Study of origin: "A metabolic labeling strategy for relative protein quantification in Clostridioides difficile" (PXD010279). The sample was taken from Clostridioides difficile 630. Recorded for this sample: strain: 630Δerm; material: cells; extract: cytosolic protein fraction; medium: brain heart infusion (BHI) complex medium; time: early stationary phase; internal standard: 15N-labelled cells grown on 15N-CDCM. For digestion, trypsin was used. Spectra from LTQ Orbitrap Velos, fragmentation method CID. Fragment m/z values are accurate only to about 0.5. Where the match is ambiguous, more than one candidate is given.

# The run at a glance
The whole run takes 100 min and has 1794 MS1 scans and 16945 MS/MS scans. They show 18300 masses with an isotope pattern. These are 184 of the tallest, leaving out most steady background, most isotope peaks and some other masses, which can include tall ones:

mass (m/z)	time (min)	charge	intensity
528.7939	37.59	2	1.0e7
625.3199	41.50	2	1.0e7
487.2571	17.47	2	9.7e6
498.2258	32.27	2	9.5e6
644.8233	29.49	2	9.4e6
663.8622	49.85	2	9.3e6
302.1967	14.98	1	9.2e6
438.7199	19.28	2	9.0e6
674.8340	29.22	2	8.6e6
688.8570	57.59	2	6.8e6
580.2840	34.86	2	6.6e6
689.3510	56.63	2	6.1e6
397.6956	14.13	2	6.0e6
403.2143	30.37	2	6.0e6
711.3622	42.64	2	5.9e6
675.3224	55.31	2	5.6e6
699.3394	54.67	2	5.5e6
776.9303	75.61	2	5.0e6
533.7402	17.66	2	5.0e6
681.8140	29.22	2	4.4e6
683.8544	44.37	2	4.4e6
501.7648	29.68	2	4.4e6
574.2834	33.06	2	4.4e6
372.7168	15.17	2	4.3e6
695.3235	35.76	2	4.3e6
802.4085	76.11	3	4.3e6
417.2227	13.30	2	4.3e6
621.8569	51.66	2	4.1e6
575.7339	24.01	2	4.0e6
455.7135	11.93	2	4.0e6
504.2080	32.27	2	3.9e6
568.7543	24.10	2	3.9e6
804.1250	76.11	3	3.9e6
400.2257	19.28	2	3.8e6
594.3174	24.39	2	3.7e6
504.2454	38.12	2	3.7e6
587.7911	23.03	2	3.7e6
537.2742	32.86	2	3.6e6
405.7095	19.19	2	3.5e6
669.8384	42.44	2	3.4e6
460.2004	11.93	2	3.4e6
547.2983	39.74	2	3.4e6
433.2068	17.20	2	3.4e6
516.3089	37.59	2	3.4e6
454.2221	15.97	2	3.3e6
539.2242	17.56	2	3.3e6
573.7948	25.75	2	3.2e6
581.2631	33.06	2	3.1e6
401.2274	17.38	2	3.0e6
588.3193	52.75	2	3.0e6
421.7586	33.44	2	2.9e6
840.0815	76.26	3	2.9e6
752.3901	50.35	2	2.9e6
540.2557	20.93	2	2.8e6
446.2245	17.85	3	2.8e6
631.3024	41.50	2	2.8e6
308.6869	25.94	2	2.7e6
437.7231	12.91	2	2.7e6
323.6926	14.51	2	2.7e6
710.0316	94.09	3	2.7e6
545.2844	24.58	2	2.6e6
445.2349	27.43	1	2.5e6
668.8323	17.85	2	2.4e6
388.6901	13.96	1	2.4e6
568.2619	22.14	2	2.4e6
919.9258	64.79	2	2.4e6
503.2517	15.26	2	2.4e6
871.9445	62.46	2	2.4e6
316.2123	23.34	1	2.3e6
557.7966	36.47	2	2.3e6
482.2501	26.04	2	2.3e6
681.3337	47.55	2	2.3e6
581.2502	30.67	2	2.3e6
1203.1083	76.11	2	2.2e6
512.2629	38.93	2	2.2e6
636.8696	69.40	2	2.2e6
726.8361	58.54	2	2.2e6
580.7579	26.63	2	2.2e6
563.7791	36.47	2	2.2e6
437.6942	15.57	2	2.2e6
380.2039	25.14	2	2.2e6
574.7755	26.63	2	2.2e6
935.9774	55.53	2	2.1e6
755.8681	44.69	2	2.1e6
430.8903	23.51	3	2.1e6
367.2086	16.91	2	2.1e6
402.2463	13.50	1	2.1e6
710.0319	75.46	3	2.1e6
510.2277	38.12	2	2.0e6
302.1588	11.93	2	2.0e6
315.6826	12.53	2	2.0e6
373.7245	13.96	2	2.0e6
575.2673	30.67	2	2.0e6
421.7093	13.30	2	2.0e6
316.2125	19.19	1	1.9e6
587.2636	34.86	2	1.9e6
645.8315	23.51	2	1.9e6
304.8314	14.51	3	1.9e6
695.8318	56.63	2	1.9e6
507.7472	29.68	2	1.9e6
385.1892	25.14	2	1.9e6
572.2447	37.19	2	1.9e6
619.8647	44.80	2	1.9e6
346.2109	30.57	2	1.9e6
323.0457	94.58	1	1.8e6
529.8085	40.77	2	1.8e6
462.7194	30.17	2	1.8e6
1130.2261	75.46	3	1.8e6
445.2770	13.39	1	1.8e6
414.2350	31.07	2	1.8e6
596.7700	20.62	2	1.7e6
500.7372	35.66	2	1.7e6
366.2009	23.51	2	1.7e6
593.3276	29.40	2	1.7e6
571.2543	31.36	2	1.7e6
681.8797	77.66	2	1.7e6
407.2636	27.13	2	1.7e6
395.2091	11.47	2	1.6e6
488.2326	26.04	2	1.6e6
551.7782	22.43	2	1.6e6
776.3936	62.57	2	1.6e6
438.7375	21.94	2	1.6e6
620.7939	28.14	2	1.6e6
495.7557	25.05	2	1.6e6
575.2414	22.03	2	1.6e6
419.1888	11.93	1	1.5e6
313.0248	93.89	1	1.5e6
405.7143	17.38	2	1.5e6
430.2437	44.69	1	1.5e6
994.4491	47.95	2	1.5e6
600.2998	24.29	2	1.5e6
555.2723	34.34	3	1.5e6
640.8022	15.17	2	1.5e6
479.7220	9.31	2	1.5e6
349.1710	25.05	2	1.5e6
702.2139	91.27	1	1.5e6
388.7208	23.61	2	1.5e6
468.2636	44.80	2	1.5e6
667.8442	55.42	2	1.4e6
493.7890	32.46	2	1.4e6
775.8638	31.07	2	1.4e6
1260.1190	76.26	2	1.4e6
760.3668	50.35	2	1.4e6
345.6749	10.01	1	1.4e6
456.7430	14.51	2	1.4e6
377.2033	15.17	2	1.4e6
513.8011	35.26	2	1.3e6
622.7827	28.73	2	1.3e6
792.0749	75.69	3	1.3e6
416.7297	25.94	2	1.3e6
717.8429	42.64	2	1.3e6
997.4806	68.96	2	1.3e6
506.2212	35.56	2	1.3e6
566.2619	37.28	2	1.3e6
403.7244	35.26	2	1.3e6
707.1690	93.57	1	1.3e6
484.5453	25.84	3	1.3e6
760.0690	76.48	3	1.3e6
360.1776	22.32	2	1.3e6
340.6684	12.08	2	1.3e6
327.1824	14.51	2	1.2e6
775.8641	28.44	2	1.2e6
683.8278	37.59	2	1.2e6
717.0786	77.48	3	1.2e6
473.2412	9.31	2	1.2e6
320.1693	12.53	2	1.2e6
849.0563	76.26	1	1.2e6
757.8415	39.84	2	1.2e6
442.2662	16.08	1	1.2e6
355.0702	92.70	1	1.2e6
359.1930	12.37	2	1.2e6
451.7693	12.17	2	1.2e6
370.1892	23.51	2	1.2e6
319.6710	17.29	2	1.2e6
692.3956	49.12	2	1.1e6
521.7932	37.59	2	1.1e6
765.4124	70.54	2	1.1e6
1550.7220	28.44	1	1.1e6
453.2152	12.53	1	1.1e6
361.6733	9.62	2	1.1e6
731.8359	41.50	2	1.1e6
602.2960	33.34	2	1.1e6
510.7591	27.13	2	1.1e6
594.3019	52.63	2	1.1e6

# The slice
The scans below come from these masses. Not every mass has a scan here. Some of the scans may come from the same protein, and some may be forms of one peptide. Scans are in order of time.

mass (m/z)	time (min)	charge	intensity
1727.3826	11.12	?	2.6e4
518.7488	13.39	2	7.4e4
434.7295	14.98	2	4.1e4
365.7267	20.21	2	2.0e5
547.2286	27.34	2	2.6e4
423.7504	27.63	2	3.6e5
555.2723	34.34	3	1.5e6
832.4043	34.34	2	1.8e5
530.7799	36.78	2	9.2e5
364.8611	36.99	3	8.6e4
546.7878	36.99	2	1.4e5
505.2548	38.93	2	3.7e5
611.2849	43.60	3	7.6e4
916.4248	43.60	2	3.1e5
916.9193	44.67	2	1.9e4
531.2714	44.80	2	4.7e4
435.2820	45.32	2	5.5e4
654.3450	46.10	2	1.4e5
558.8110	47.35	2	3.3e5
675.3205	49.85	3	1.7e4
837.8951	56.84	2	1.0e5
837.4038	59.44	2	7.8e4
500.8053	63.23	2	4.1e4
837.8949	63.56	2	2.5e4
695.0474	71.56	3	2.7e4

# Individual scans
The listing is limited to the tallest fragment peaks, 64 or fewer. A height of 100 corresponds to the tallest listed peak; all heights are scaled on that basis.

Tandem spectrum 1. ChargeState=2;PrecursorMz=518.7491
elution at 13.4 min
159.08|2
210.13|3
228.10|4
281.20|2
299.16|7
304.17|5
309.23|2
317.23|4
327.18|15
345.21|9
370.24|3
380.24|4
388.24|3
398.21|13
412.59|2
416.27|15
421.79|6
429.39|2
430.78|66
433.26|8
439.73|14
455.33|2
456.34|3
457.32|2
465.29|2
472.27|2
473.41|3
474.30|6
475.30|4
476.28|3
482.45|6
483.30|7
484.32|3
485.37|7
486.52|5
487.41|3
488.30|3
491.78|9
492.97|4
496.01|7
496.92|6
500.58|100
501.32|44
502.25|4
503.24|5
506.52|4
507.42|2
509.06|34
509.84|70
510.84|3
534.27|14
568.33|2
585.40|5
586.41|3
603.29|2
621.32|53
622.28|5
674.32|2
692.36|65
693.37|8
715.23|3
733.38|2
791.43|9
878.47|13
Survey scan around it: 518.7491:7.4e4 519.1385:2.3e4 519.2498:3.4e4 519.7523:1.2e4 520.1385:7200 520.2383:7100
Call: ASSVASTEER (confident, 99%)
Protein: Gamma-aminobutyrate metabolism dehydratase/isomerase [includes: 4-hydroxybutyryl-coa dehydratase vinylacetyl-coa-delta-isomerase] (abfD, Q185L4)
Explained peaks:
- 304.17: y2+
- 433.26: y3+
- 534.27: y4+
- 621.32: y5+
- 692.36: y6+
- 791.43: y7+
- 878.47: y8+
- 439.73: y8++
- 483.30: y9++
- 159.08: b2+
- 345.21: b4+
- 416.27: b5+
- 503.24: b6+
- 733.38: b8+
- 603.29: y5-H2O+
- 674.32: y6-H2O+
- 430.78: y8-H2O++
- 228.10: b3-H2O+
- 327.18: b4-H2O+
- 398.21: b5-H2O+
- 317.23: a4+
- 509.84: prec-H2O++
- 622.28: y5+ 13C
- 693.37: y6+ 13C

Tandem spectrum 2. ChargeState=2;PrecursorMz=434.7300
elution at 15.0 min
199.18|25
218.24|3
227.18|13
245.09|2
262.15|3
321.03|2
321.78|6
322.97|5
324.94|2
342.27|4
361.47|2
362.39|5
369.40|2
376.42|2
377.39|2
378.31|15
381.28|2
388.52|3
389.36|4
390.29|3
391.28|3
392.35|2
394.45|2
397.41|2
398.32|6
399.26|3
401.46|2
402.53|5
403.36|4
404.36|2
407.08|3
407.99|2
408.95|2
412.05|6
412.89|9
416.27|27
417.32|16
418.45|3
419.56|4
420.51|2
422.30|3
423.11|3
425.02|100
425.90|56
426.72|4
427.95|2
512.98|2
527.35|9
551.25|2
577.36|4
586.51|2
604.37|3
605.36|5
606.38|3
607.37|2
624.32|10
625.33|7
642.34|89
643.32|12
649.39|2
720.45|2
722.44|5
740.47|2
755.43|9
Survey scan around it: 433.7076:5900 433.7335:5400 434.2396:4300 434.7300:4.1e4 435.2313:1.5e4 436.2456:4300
Call: LLDENHK (confident, 98%)
Protein: Trehalose-6-phosphate hydrolase (treA, Q184S7)
Explained peaks:
- 398.32: y3+
- 527.35: y4+
- 642.34: y5+
- 755.43: y6+
- 378.31: y6++
- 227.18: b2+
- 342.27: b3+
- 722.44: b6+
- 624.32: y5-H2O+
- 199.18: a2+
- 643.32: y5+ 13C

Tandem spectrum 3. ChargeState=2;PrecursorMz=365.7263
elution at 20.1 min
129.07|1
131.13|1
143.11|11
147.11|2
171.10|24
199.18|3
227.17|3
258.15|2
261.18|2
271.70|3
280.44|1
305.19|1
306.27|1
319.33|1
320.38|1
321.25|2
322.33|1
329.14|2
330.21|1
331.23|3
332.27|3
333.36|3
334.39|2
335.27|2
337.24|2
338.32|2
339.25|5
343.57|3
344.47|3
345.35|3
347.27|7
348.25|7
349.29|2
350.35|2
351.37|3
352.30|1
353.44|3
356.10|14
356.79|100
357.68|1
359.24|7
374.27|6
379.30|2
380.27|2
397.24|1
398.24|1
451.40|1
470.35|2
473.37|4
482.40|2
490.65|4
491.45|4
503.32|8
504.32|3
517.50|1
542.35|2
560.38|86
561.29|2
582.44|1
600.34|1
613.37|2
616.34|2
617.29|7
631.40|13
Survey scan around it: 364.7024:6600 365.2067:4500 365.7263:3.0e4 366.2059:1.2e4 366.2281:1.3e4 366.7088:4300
Call: VASVLNK (confident, 99%)
Protein: Elongation factor G (EF-G) (fusA1, Q18CA6)
Explained peaks:
- 374.27: y3+
- 473.37: y4+
- 560.38: y5+
- 631.40: y6+
- 171.10: b2+
- 258.15: b3+
- 542.35: y5-H2O+
- 339.25: b4-H2O+
- 143.11: a2+
- 356.79: prec-H2O++
- 561.29: y5+ 13C

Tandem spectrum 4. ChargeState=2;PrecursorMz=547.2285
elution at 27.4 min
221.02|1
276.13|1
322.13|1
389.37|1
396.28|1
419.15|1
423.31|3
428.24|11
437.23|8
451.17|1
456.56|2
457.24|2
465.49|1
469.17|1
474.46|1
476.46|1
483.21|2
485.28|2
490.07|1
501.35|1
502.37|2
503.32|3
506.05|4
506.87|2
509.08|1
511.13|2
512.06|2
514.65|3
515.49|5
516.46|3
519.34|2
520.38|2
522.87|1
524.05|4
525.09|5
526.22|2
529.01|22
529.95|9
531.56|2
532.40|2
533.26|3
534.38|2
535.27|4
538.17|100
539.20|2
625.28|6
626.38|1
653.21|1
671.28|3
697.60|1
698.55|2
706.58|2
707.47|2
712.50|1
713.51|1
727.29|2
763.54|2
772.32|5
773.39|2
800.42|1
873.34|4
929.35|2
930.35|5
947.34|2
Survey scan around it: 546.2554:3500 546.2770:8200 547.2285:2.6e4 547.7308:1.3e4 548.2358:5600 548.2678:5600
Call: YGTM[Oxidation]SDFEK (confident, 99%)
Protein: Trehalose-6-phosphate hydrolase (treA, Q184S7)
Explained peaks:
- 423.31: y3+
- 625.28: y5+
- 772.32: y6+
- 873.34: y7+
- 437.23: y7++
- 930.35: y8+
- 671.28: b6+
- 428.24: y7-H2O++
- 626.38: y5+ 13C
- 773.39: y6+ 13C

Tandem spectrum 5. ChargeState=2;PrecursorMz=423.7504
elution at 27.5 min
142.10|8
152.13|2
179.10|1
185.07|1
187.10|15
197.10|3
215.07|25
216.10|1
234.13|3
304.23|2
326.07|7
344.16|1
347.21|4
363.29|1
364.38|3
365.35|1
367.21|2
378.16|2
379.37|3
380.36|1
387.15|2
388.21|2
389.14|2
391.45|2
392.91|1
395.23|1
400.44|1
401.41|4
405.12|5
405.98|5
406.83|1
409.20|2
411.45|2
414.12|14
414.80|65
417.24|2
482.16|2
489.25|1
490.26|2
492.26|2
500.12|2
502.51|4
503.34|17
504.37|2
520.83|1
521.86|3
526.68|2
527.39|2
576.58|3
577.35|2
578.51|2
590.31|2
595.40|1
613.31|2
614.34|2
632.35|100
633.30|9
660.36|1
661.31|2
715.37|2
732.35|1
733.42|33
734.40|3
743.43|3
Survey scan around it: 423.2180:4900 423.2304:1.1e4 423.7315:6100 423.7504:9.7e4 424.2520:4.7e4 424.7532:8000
Call: ITEGVLSK (confident, 99%)
Protein: Elongation factor G (EF-G) (fusA1, Q18CA6)
Explained peaks:
- 234.13: y2+
- 347.21: y3+
- 503.34: y5+
- 632.35: y6+
- 733.42: y7+
- 367.21: y7++
- 215.07: b2+
- 500.12: b5+
- 613.31: b6+
- 197.10: b2-H2O+
- 326.07: b3-H2O+
- 187.10: a2+
- 414.80: prec-H2O++
- 504.37: y5+ 13C
- 633.30: y6+ 13C
- 734.40: y7+ 13C

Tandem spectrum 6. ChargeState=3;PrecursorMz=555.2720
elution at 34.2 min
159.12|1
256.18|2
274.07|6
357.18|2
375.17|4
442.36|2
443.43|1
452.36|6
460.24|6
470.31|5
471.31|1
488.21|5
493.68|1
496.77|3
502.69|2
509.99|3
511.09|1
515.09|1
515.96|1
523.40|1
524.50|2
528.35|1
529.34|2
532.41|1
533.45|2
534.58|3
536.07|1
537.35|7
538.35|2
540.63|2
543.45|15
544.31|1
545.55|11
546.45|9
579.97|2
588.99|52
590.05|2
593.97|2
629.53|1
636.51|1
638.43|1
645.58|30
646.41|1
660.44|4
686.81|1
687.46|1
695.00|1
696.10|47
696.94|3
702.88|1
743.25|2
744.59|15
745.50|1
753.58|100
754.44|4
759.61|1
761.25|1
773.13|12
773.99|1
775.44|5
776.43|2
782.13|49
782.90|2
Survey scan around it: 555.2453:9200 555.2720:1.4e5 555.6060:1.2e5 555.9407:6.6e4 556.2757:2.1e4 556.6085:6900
Call: TGDTISADKDAEALEK (confident, 99%)
Protein: Elongation factor G (EF-G) (fusA1, Q18CA6)
Explained peaks:
- 460.24: y4+
- 660.44: y6+
- 775.44: y7+
- 452.36: y8++
- 545.55: y10++
- 588.99: y11++
- 645.58: y12++
- 696.10: y13++
- 753.58: y14++
- 782.13: y15++
- 274.07: b3+
- 375.17: b4+
- 488.21: b5+
- 744.59: y14-H2O++
- 773.13: y15-H2O++
- 357.18: b4-H2O+
- 776.43: y7+ 13C

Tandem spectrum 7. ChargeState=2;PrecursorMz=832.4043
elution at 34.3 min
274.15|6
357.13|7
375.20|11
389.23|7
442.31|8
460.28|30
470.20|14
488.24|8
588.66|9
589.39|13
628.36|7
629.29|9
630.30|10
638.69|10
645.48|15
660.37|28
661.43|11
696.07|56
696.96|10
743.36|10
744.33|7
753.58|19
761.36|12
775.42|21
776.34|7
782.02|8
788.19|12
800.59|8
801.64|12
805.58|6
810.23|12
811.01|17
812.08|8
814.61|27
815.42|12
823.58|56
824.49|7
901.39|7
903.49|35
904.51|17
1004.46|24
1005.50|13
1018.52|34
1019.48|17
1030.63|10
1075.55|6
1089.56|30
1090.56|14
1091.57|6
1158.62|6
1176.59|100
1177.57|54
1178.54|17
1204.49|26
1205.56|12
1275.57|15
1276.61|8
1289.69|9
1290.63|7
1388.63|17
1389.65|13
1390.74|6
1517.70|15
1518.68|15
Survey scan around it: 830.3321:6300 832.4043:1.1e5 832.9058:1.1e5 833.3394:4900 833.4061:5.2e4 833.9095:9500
The same neutral mass as scan 6, in a different charge state and at about the same time. Shared peaks include that scan's b5+, y4+, y6+, y7+, y12++, y13++, y14++ and y15++.
Call: TGDTISADKDAEALEK (confident, 99%)
Protein: Elongation factor G (EF-G) (fusA1, Q18CA6)
Explained peaks:
- 389.23: y3+
- 460.28: y4+
- 589.39: y5+
- 660.37: y6+
- 775.42: y7+
- 903.49: y8+
- 1018.52: y9+
- 1089.56: y10+
- 1176.59: y11+
- 1289.69: y12+
- 645.48: y12++
- 696.07: y13++
- 753.58: y14++
- 782.02: y15++
- 274.15: b3+
- 375.20: b4+
- 488.24: b5+
- 761.36: b8+
- 1004.46: b10+
- 1075.55: b11+
- 1204.49: b12+
- 1275.57: b13+
- 1388.63: b14+
- 1517.70: b15+
- 442.31: y4-H2O+
- 1158.62: y11-H2O+
- 357.13: b4-H2O+
- 470.20: b5-H2O+
- 628.36: b7-H2O+
- 743.36: b8-H2O+
- 629.29: b7-NH3+ or b13-H2O++
- 823.58: prec-H2O++
- 661.43: y6+ 13C
- 776.34: y7+ 13C
- 904.51: y8+ 13C
- 1005.50: b10+ 13C
- 1019.48: y9+ 13C
- 1090.56: y10+ 13C
- 1177.57: y11+ 13C
- 1205.56: b12+ 13C
- 1276.61: b13+ 13C
- 1290.63: y12+ 13C
- 1389.65: b14+ 13C
- 1518.68: b15+ 13C

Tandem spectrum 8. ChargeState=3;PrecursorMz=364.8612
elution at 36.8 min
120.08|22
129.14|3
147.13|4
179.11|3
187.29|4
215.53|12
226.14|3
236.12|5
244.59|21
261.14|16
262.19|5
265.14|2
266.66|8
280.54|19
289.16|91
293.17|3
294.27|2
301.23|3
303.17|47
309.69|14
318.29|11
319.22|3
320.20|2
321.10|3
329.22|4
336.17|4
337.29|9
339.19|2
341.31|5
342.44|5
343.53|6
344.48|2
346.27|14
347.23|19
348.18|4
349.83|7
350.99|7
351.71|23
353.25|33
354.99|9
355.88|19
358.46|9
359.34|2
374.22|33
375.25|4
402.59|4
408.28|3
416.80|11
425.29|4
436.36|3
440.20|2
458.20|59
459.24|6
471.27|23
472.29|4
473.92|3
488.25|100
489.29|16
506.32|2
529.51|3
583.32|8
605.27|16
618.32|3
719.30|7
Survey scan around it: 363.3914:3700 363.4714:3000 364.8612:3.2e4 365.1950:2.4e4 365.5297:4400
Call: DKDVFNINK (confident, 99%)
Protein: Elongation factor G (EF-G) (fusA1, Q18CA6)
Explained peaks:
- 147.13: y1+
- 261.14: y2+
- 374.22: y3+
- 488.25: y4+
- 244.59: y4++
- 318.29: y5++
- 425.29: y7++
- 458.20: b4+
- 605.27: b5+
- 303.17: b5++
- 719.30: b6+
- 416.80: b7++
- 471.27: y4-NH3+
- 226.14: b2-H2O+
- 440.20: b4-H2O+
- 120.08: immonium F
- 375.25: y3+ 13C
- 459.24: b4+ 13C
- 472.29: y4-NH3+ 13C

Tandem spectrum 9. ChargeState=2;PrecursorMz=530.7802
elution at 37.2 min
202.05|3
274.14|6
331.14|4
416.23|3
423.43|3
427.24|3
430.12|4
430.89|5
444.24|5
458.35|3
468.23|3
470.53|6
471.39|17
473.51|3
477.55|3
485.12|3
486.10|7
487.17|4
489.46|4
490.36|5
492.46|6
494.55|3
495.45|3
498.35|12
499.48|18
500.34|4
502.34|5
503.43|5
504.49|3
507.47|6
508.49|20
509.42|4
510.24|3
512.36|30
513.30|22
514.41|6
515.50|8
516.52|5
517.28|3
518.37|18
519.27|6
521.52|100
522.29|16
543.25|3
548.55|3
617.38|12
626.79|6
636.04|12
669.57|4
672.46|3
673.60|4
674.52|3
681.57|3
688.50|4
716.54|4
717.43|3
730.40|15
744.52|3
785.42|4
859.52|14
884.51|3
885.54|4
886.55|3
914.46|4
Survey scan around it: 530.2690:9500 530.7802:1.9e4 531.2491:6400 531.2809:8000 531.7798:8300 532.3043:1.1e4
Call: NSELVEIEK (confident, 99%)
Protein: Elongation factor G (EF-G) (fusA1, Q18CA6)
Explained peaks:
- 518.37: y4+
- 617.38: y5+
- 730.40: y6+
- 859.52: y7+
- 202.05: b2+
- 331.14: b3+
- 444.24: b4+
- 543.25: b5+
- 672.46: b6+
- 785.42: b7+
- 914.46: b8+
- 427.24: b4-NH3+
- 416.23: a4+
- 521.52: prec-H2O++
- 519.27: y4+ 13C

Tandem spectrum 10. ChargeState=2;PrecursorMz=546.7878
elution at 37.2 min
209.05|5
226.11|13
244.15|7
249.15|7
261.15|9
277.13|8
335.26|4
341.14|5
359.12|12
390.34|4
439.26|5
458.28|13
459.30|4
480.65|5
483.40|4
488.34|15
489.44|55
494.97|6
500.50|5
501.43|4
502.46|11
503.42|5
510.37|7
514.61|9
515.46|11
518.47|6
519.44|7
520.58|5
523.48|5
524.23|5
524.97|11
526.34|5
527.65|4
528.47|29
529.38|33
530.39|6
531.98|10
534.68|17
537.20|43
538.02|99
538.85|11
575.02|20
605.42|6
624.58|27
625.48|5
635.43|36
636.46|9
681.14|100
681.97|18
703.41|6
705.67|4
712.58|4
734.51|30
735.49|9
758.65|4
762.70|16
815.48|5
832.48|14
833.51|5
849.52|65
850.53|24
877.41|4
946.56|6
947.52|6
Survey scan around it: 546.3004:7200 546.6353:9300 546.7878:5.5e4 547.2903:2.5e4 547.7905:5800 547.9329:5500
Same neutral mass as scan 8, at another charge and at about the same time. The peaks in common include that scan's b4+, b5+, y2+ and y4+.
Call: DKDVFNINK (confident, 99%)
Protein: Elongation factor G (EF-G) (fusA1, Q18CA6)
Explained peaks:
- 261.15: y2+
- 488.34: y4+
- 635.43: y5+
- 734.51: y6+
- 849.52: y7+
- 489.44: y8++
- 359.12: b3+
- 458.28: b4+
- 605.42: b5+
- 832.48: b7+
- 946.56: b8+
- 226.11: b2-H2O+
- 341.14: b3-H2O+
- 815.48: b7-NH3+
- 538.02: prec-H2O++
- 459.30: b4+ 13C
- 636.46: y5+ 13C
- 735.49: y6+ 13C
- 833.51: b7+ 13C
- 850.53: y7+ 13C

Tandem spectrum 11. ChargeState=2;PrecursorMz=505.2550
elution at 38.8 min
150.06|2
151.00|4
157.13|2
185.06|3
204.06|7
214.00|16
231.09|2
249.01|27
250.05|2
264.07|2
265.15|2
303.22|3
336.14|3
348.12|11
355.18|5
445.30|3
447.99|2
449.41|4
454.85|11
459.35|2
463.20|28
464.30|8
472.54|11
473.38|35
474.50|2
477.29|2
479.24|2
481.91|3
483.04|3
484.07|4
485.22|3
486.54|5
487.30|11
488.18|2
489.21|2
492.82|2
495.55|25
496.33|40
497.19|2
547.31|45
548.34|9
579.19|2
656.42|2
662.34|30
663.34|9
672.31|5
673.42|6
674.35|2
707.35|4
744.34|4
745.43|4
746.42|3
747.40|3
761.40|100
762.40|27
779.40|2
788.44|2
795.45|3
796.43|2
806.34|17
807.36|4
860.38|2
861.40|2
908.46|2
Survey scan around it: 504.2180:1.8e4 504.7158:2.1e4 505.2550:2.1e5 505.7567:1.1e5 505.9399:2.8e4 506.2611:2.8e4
Call: TM[Oxidation]VDPFVGK (confident, 99%)
Protein: Elongation factor G (EF-G) (fusA1, Q18CA6)
Explained peaks:
- 204.06: y2+
- 303.22: y3+
- 547.31: y5+
- 662.34: y6+
- 761.40: y7+
- 454.85: y8++
- 249.01: b2+
- 348.12: b3+
- 463.20: b4+
- 707.35: b6+
- 806.34: b7+
- 744.34: y7-NH3+
- 231.09: b2-H2O+
- 496.33: prec-H2O++
- 464.30: b4+ 13C
- 548.34: y5+ 13C
- 663.34: y6+ 13C
- 762.40: y7+ 13C
- 807.36: b7+ 13C

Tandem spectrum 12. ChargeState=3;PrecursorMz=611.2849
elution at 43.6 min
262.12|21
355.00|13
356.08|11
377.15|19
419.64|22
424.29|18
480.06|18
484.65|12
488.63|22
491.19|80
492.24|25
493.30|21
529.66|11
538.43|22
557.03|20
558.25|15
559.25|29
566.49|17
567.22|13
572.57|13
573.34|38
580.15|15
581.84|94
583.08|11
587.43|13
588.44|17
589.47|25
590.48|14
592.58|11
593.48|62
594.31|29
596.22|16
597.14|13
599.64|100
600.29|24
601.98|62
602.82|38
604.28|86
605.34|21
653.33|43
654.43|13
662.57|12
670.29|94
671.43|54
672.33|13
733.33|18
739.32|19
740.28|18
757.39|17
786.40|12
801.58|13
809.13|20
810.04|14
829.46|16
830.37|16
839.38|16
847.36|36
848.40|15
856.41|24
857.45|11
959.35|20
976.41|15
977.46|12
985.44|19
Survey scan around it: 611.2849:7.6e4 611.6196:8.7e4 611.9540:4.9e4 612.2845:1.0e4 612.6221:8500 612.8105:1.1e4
Call: VNNDNISVENELNDSR (confident, 99%)
Protein: Trehalose-6-phosphate hydrolase (treA, Q184S7)
Explained peaks:
- 262.12: y2+
- 377.15: y3+
- 491.19: y4+
- 604.28: y5+
- 733.33: y6+
- 847.36: y7+
- 424.29: y7++
- 976.41: y8+
- 488.63: y8++
- 538.43: y9++
- 581.84: y10++
- 670.29: b6+
- 757.39: b7+
- 856.41: b8+
- 985.44: b9+
- 829.46: b15++
- 830.37: y7-NH3+
- 739.32: b7-H2O+
- 492.24: y4+ 13C
- 605.34: y5+ 13C
- 848.40: y7+ 13C
- 857.45: b8+ 13C
- 977.46: y8+ 13C

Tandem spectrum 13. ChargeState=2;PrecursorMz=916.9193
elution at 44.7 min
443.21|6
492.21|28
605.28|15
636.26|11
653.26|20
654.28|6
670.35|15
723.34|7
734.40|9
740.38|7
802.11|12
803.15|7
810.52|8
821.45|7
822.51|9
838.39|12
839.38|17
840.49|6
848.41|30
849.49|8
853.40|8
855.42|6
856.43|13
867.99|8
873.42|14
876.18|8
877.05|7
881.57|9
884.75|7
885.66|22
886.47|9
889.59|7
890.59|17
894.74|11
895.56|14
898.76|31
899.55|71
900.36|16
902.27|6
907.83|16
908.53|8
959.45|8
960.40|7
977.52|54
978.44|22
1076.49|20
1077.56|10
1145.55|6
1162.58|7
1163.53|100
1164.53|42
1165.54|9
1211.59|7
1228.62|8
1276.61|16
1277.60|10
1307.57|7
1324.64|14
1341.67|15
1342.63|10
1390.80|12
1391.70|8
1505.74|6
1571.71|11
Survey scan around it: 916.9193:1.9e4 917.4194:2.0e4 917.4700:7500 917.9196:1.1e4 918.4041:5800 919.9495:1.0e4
Call: VNNDNISVENELN[Deamidated]DSR (probable, 95%)
Protein: Trehalose-6-phosphate hydrolase (treA, Q184S7)
Explained peaks:
- 492.21: y4+
- 605.28: y5+
- 734.40: y6+
- 848.41: y7+
- 977.52: y8+
- 1076.49: y9+
- 1163.53: y10+
- 1276.61: y11+
- 1390.80: y12+
- 1505.74: y13+
- 810.52: y14++
- 443.21: b4+
- 670.35: b6+
- 856.43: b8+
- 1228.62: b11+
- 1341.67: b12+
- 1571.71: b14+
- 959.45: y8-H2O+
- 1145.55: y10-H2O+
- 653.26: b6-NH3+
- 740.38: b7-NH3+
- 838.39: b8-H2O+
- 839.38: b8-NH3+
- 1211.59: b11-NH3+
- 1324.64: b12-NH3+
- 907.83: prec-H2O++
- 654.28: b6-NH3+ 13C
- 840.49: b8-NH3+ 13C
- 849.49: y7+ 13C
- 978.44: y8+ 13C
- 1077.56: y9+ 13C
- 1164.53: y10+ 13C
- 1277.60: y11+ 13C
- 1342.63: b12+ 13C
- 1391.70: y12+ 13C

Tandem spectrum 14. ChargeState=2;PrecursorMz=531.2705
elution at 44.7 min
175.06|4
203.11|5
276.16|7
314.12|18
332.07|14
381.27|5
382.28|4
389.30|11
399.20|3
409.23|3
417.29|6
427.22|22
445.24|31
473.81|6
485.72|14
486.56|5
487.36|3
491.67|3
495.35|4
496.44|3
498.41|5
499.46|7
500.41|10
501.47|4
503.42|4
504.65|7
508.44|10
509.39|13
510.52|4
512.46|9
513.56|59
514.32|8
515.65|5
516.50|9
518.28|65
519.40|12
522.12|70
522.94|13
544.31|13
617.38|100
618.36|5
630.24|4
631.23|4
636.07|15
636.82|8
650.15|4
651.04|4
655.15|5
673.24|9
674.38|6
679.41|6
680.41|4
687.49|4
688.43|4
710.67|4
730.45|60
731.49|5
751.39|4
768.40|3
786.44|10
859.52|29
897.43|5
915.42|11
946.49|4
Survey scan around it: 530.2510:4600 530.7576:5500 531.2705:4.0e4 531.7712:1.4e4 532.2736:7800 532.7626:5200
Compared with scan 9, the neutral mass is about 0.98 Da heavier. Shared peaks include that scan's y4+, y5+, y6+ and y7+.
Call: N[Deamidated]SELVEIEK (confident, 99%)
Protein: Elongation factor G (EF-G) (fusA1, Q18CA6)
Explained peaks:
- 276.16: y2+
- 389.30: y3+
- 518.28: y4+
- 617.38: y5+
- 730.45: y6+
- 859.52: y7+
- 946.49: y8+
- 473.81: y8++
- 203.11: b2+
- 332.07: b3+
- 445.24: b4+
- 544.31: b5+
- 673.24: b6+
- 786.44: b7+
- 915.42: b8+
- 314.12: b3-H2O+
- 427.22: b4-H2O+
- 768.40: b7-H2O+
- 897.43: b8-H2O+
- 175.06: a2+
- 522.12: prec-H2O++
- 519.40: y4+ 13C
- 618.36: y5+ 13C
- 731.49: y6+ 13C

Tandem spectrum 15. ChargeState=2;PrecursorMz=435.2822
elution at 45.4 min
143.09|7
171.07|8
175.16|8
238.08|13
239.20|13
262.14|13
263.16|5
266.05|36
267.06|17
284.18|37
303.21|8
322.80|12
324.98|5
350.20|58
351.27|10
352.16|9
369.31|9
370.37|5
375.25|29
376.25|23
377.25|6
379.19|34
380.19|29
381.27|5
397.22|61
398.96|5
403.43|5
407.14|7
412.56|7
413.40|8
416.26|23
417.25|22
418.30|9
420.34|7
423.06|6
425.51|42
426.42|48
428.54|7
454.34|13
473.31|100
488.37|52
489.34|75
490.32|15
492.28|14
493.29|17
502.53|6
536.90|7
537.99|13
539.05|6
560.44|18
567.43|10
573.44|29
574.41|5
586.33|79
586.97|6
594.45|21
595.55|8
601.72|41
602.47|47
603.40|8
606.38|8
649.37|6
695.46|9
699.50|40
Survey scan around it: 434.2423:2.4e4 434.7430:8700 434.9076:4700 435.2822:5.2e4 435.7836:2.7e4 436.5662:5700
Call: GIIIGIQR (confident, 99%)
Protein: Elongation factor G (EF-G) (fusA1, Q18CA6)
Explained peaks:
- 175.16: y1+
- 303.21: y2+
- 416.26: y3+
- 473.31: y4+
- 586.33: y5+
- 699.50: y6+
- 350.20: y6++
- 171.07: b2+
- 284.18: b3+
- 397.22: b4+
- 454.34: b5+
- 567.43: b6+
- 695.46: b7+
- 143.09: a2+
- 369.31: a4+
- 426.42: prec-H2O++

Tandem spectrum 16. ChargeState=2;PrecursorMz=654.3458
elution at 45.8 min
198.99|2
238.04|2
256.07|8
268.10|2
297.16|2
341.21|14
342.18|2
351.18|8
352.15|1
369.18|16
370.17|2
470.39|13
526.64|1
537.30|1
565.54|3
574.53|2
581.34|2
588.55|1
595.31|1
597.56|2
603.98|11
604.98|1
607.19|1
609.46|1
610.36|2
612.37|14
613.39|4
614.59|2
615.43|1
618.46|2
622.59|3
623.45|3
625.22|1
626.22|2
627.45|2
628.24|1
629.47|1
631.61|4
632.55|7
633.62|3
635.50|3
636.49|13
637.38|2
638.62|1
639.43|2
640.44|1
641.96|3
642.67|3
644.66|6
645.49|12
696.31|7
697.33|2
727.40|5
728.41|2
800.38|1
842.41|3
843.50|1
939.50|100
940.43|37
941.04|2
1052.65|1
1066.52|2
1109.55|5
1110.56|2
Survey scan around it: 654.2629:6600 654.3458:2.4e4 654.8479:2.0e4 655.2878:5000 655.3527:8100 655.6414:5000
Call: TPGLPDDPITGPK (confident, 99%)
Protein: Trehalose-6-phosphate hydrolase (treA, Q184S7)
Explained peaks:
- 612.37: y6+
- 727.40: y7+
- 842.41: y8+
- 939.50: y9+
- 470.39: y9++
- 1109.55: y11+
- 603.98: y12++
- 198.99: b2+
- 256.07: b3+
- 369.18: b4+
- 581.34: b6+
- 696.31: b7+
- 238.04: b3-H2O+
- 351.18: b4-H2O+
- 341.21: a4+
- 645.49: prec-H2O++
- 352.15: b4-H2O+ 13C
- 370.17: b4+ 13C
- 613.39: y6+ 13C
- 697.33: b7+ 13C
- 728.41: y7+ 13C
- 843.50: y8+ 13C
- 940.43: y9+ 13C
- 1110.56: y11+ 13C

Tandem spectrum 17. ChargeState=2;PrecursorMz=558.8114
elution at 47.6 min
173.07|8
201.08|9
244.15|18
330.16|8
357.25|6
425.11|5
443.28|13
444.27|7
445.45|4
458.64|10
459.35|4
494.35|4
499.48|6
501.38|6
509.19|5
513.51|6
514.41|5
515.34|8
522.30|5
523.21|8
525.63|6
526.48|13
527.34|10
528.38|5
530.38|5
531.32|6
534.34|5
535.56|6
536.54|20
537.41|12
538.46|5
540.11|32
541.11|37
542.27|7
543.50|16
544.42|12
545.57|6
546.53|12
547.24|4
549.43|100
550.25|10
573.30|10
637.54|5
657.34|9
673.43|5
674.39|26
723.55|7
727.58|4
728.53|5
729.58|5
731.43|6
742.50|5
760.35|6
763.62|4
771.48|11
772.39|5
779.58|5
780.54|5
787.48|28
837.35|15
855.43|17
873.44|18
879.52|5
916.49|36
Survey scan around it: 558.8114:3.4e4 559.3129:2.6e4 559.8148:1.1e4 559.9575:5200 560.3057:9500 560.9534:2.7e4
Call: SLELTESIPK (confident, 99%)
Protein: Elongation factor G (EF-G) (fusA1, Q18CA6)
Explained peaks:
- 244.15: y2+
- 357.25: y3+
- 444.27: y4+
- 573.30: y5+
- 674.39: y6+
- 787.48: y7+
- 916.49: y8+
- 515.34: y9++
- 201.08: b2+
- 330.16: b3+
- 443.28: b4+
- 673.43: b6+
- 760.35: b7+
- 873.44: b8+
- 657.34: y6-NH3+
- 855.43: b8-H2O+
- 173.07: a2+
- 549.43: prec-H2O++

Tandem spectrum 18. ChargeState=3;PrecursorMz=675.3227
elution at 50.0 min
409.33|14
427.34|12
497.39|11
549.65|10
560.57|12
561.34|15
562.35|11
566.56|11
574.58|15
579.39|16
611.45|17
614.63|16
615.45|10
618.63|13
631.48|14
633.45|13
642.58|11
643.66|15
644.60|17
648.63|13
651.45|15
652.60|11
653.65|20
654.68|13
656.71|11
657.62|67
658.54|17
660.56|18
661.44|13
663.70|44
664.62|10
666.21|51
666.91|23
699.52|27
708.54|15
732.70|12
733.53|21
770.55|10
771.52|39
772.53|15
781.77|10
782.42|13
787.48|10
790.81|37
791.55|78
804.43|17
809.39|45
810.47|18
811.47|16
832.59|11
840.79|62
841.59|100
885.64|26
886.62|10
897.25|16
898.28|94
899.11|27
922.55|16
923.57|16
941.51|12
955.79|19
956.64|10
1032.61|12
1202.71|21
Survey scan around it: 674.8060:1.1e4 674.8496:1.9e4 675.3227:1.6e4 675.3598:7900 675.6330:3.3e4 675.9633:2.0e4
Call: unidentified

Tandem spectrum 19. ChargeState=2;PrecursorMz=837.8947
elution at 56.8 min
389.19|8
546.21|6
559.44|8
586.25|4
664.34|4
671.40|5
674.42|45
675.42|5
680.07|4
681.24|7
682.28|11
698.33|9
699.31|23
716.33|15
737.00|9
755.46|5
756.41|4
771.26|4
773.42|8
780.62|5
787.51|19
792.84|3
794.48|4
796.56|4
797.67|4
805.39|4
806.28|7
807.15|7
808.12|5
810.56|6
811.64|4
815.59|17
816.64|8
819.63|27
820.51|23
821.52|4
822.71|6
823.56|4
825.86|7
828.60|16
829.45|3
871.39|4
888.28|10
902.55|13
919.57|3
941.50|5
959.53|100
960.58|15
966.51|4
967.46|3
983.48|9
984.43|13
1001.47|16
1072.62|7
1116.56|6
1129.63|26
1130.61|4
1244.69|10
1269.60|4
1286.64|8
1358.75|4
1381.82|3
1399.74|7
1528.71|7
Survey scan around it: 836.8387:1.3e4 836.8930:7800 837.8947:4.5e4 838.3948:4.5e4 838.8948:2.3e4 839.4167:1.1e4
Call: DSNNDGIGDIN[Deamidated]GIIEK (confident, 99%)
Protein: Trehalose-6-phosphate hydrolase (treA, Q184S7)
Explained peaks:
- 389.19: y3+
- 559.44: y5+
- 674.42: y6+
- 787.51: y7+
- 902.55: y8+
- 959.53: y9+
- 1072.62: y10+
- 1129.63: y11+
- 1244.69: y12+
- 1358.75: y13+
- 680.07: y13++
- 737.00: y14++
- 780.62: y15++
- 546.21: b5+
- 716.33: b7+
- 773.42: b8+
- 888.28: b9+
- 1001.47: b10+
- 1116.56: b11+
- 1286.64: b13+
- 1399.74: b14+
- 1528.71: b15+
- 941.50: y9-H2O+
- 586.25: b6-NH3+
- 698.33: b7-H2O+
- 699.31: b7-NH3+
- 755.46: b8-H2O+
- 871.39: b9-NH3+
- 983.48: b10-H2O+
- 984.43: b10-NH3+
- 1269.60: b13-NH3+
- 1381.82: b14-H2O+
- 675.42: y6+ 13C
- 960.58: y9+ 13C
- 1130.61: y11+ 13C

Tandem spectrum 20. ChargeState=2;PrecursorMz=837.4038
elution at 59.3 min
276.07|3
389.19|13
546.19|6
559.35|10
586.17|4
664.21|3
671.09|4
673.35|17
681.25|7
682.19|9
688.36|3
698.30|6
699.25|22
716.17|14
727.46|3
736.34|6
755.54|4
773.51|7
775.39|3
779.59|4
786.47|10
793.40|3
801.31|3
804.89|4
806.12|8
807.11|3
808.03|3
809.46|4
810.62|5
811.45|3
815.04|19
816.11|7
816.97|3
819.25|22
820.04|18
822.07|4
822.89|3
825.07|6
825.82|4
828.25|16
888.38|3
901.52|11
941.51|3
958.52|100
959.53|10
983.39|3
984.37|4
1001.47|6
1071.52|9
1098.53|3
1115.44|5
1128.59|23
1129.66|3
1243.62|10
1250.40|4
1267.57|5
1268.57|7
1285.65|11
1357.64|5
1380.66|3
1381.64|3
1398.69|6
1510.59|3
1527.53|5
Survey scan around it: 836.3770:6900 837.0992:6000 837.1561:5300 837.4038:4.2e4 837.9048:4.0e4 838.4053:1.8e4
Relative to scan 19, this peptide measures about 0.98 Da lighter. Recurring here: scan 19's b5+, b7+, b9+, b10+, y3+ and y5+.
Call: DSNNDGIGDINGIIEK (confident, 99%)
Protein: Trehalose-6-phosphate hydrolase (treA, Q184S7)
Explained peaks:
- 276.07: y2+
- 389.19: y3+
- 559.35: y5+
- 673.35: y6+
- 786.47: y7+
- 901.52: y8+
- 958.52: y9+
- 1071.52: y10+
- 1128.59: y11+
- 1243.62: y12+
- 1357.64: y13+
- 736.34: y14++
- 546.19: b5+
- 716.17: b7+
- 888.38: b9+
- 1001.47: b10+
- 1115.44: b11+
- 1285.65: b13+
- 1398.69: b14+
- 941.51: y9-NH3+
- 586.17: b6-NH3+
- 698.30: b7-H2O+
- 699.25: b7-NH3+
- 983.39: b10-H2O+
- 984.37: b10-NH3+
- 1098.53: b11-NH3+
- 1267.57: b13-H2O+
- 1268.57: b13-NH3+
- 1380.66: b14-H2O+
- 1381.64: b14-NH3+
- 1510.59: b15-NH3+
- 688.36: a7+
- 828.25: prec-H2O++
- 959.53: y9+ 13C
- 1129.66: y11+ 13C

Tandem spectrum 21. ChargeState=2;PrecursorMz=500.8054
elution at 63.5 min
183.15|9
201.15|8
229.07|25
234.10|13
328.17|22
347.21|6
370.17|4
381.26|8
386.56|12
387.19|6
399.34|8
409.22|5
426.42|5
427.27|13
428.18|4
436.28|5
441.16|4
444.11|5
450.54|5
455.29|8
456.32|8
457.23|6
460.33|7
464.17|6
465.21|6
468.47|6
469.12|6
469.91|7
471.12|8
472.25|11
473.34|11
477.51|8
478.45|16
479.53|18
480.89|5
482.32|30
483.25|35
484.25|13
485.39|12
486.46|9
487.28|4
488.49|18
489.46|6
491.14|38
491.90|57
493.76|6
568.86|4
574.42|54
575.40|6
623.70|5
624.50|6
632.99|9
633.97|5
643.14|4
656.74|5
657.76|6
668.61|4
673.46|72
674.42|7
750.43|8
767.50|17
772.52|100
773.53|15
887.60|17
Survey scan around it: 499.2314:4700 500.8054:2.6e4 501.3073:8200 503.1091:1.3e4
Call: LDVVNLLSK (confident, 99%)
Protein: Trehalose-6-phosphate hydrolase (treA, Q184S7)
Explained peaks:
- 234.10: y2+
- 347.21: y3+
- 460.33: y4+
- 574.42: y5+
- 673.46: y6+
- 772.52: y7+
- 887.60: y8+
- 229.07: b2+
- 328.17: b3+
- 427.27: b4+
- 767.50: b7+
- 409.22: b4-H2O+
- 750.43: b7-NH3+
- 201.15: a2+
- 491.90: prec-H2O++
- 428.18: b4+ 13C
- 575.40: y5+ 13C
- 674.42: y6+ 13C
- 773.53: y7+ 13C

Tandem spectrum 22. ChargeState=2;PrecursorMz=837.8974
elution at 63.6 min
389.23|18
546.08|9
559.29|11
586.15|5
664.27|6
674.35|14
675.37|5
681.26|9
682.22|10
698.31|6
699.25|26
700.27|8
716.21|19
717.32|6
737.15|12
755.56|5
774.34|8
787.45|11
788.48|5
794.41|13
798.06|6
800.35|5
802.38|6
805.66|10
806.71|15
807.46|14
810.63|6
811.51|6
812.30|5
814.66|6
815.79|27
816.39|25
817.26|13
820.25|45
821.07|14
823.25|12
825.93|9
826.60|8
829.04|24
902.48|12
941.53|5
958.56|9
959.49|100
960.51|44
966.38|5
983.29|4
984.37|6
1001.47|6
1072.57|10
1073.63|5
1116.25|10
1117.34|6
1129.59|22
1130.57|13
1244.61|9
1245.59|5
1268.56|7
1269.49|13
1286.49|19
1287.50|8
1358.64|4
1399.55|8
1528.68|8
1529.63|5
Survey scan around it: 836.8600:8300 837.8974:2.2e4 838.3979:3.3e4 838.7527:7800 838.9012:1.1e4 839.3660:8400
The same precursor as scan 19, but 7 min later. Shared peaks include scan 19's y7+, y8+, y9+, y10+, y11+, y12+, y13+ and y14++.
Call: DSNNDGIGDIN[Deamidated]GIIEK (confident, 99%)
Protein: Trehalose-6-phosphate hydrolase (treA, Q184S7)
Explained peaks:
- 389.23: y3+
- 559.29: y5+
- 674.35: y6+
- 787.45: y7+
- 902.48: y8+
- 959.49: y9+
- 1072.57: y10+
- 1129.59: y11+
- 1244.61: y12+
- 1358.64: y13+
- 737.15: y14++
- 546.08: b5+
- 716.21: b7+
- 1001.47: b10+
- 1286.49: b13+
- 1399.55: b14+
- 1528.68: b15+
- 941.53: y9-H2O+
- 586.15: b6-NH3+
- 698.31: b7-H2O+
- 699.25: b7-NH3+
- 983.29: b10-H2O+
- 984.37: b10-NH3+
- 1268.56: b13-H2O+
- 1269.49: b13-NH3+
- 829.04: prec-H2O++
- 675.37: y6+ 13C
- 700.27: b7-NH3+ 13C
- 717.32: b7+ 13C
- 788.48: y7+ 13C
- 960.51: y9+ 13C
- 1073.63: y10+ 13C
- 1130.57: y11+ 13C
- 1245.59: y12+ 13C
- 1287.50: b13+ 13C
- 1529.63: b15+ 13C

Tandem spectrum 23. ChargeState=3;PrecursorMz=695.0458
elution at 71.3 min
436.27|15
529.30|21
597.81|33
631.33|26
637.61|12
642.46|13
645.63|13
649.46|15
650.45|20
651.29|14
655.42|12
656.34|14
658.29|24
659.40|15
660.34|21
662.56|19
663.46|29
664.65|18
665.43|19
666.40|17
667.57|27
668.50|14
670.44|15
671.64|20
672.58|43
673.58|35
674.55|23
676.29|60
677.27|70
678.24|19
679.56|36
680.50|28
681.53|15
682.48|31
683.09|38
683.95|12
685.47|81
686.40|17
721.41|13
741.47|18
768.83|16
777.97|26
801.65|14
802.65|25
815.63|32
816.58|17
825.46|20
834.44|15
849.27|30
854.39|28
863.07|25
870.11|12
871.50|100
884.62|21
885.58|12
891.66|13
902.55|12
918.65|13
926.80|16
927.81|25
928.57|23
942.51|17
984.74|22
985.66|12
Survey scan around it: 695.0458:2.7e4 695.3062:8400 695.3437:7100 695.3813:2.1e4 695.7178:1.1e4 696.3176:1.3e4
Call: ASDAAIIVIDATAPIQVGTEK (probable, 90%)
Protein: Elongation factor G (EF-G) (fusA1, Q18CA6)
Explained peaks:
- 871.50: y8+
- 942.51: y9+
- 721.41: y14++
- 777.97: y15++
- 834.44: y16++
- 870.11: y17++
- 529.30: b6+
- 642.46: b7+
- 741.47: b8+
- 655.42: b14++
- 597.81: b13-H2O++
- 825.46: b17++ or y16-H2O++

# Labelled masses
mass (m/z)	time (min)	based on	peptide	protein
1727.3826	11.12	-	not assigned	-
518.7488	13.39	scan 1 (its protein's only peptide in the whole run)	ASSVASTEER	abfD (rests on one peptide)
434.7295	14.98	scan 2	LLDENHK	treA
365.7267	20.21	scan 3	VASVLNK	fusA1
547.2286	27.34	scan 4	YGTM[Oxidation]SDFEK	treA
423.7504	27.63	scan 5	ITEGVLSK	fusA1
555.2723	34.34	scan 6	TGDTISADKDAEALEK	fusA1
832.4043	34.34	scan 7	TGDTISADKDAEALEK	fusA1
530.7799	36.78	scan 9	NSELVEIEK	fusA1
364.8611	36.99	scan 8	DKDVFNINK	fusA1
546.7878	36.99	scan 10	DKDVFNINK	fusA1
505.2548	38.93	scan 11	TM[Oxidation]VDPFVGK	fusA1
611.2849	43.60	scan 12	VNNDNISVENELNDSR	treA
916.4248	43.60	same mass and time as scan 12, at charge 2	VNNDNISVENELNDSR	treA
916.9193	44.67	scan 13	VNNDNISVENELN[Deamidated]DSR	treA
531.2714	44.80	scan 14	N[Deamidated]SELVEIEK	fusA1
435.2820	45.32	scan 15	GIIIGIQR	fusA1
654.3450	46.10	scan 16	TPGLPDDPITGPK	treA
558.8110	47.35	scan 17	SLELTESIPK	fusA1
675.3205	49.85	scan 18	not assigned	-
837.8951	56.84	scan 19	DSNNDGIGDIN[Deamidated]GIIEK	treA
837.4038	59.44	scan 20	DSNNDGIGDINGIIEK	treA
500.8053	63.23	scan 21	LDVVNLLSK	treA
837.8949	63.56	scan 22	DSNNDGIGDIN[Deamidated]GIIEK	treA
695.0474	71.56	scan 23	ASDAAIIVIDATAPIQVGTEK	fusA1

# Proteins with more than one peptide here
- Scans 2, 4, 12, 13, 16, 19, 20, 21 and 22: 6 peptides of Trehalose-6-phosphate hydrolase (treA, Q184S7). These scans cover residues 20-35, 74-82, 198-219, 440-455 and 481-487 of its 555 residues.
- Scans 3, 5, 6, 7, 8, 9, 10, 11, 14, 15, 17 and 23: 9 peptides of Elongation factor G (EF-G) (fusA1, Q18CA6). These scans cover residues 84-114, 213-220, 266-274, 280-296, 310-318, 335-350 and 373-379 of its 642 residues.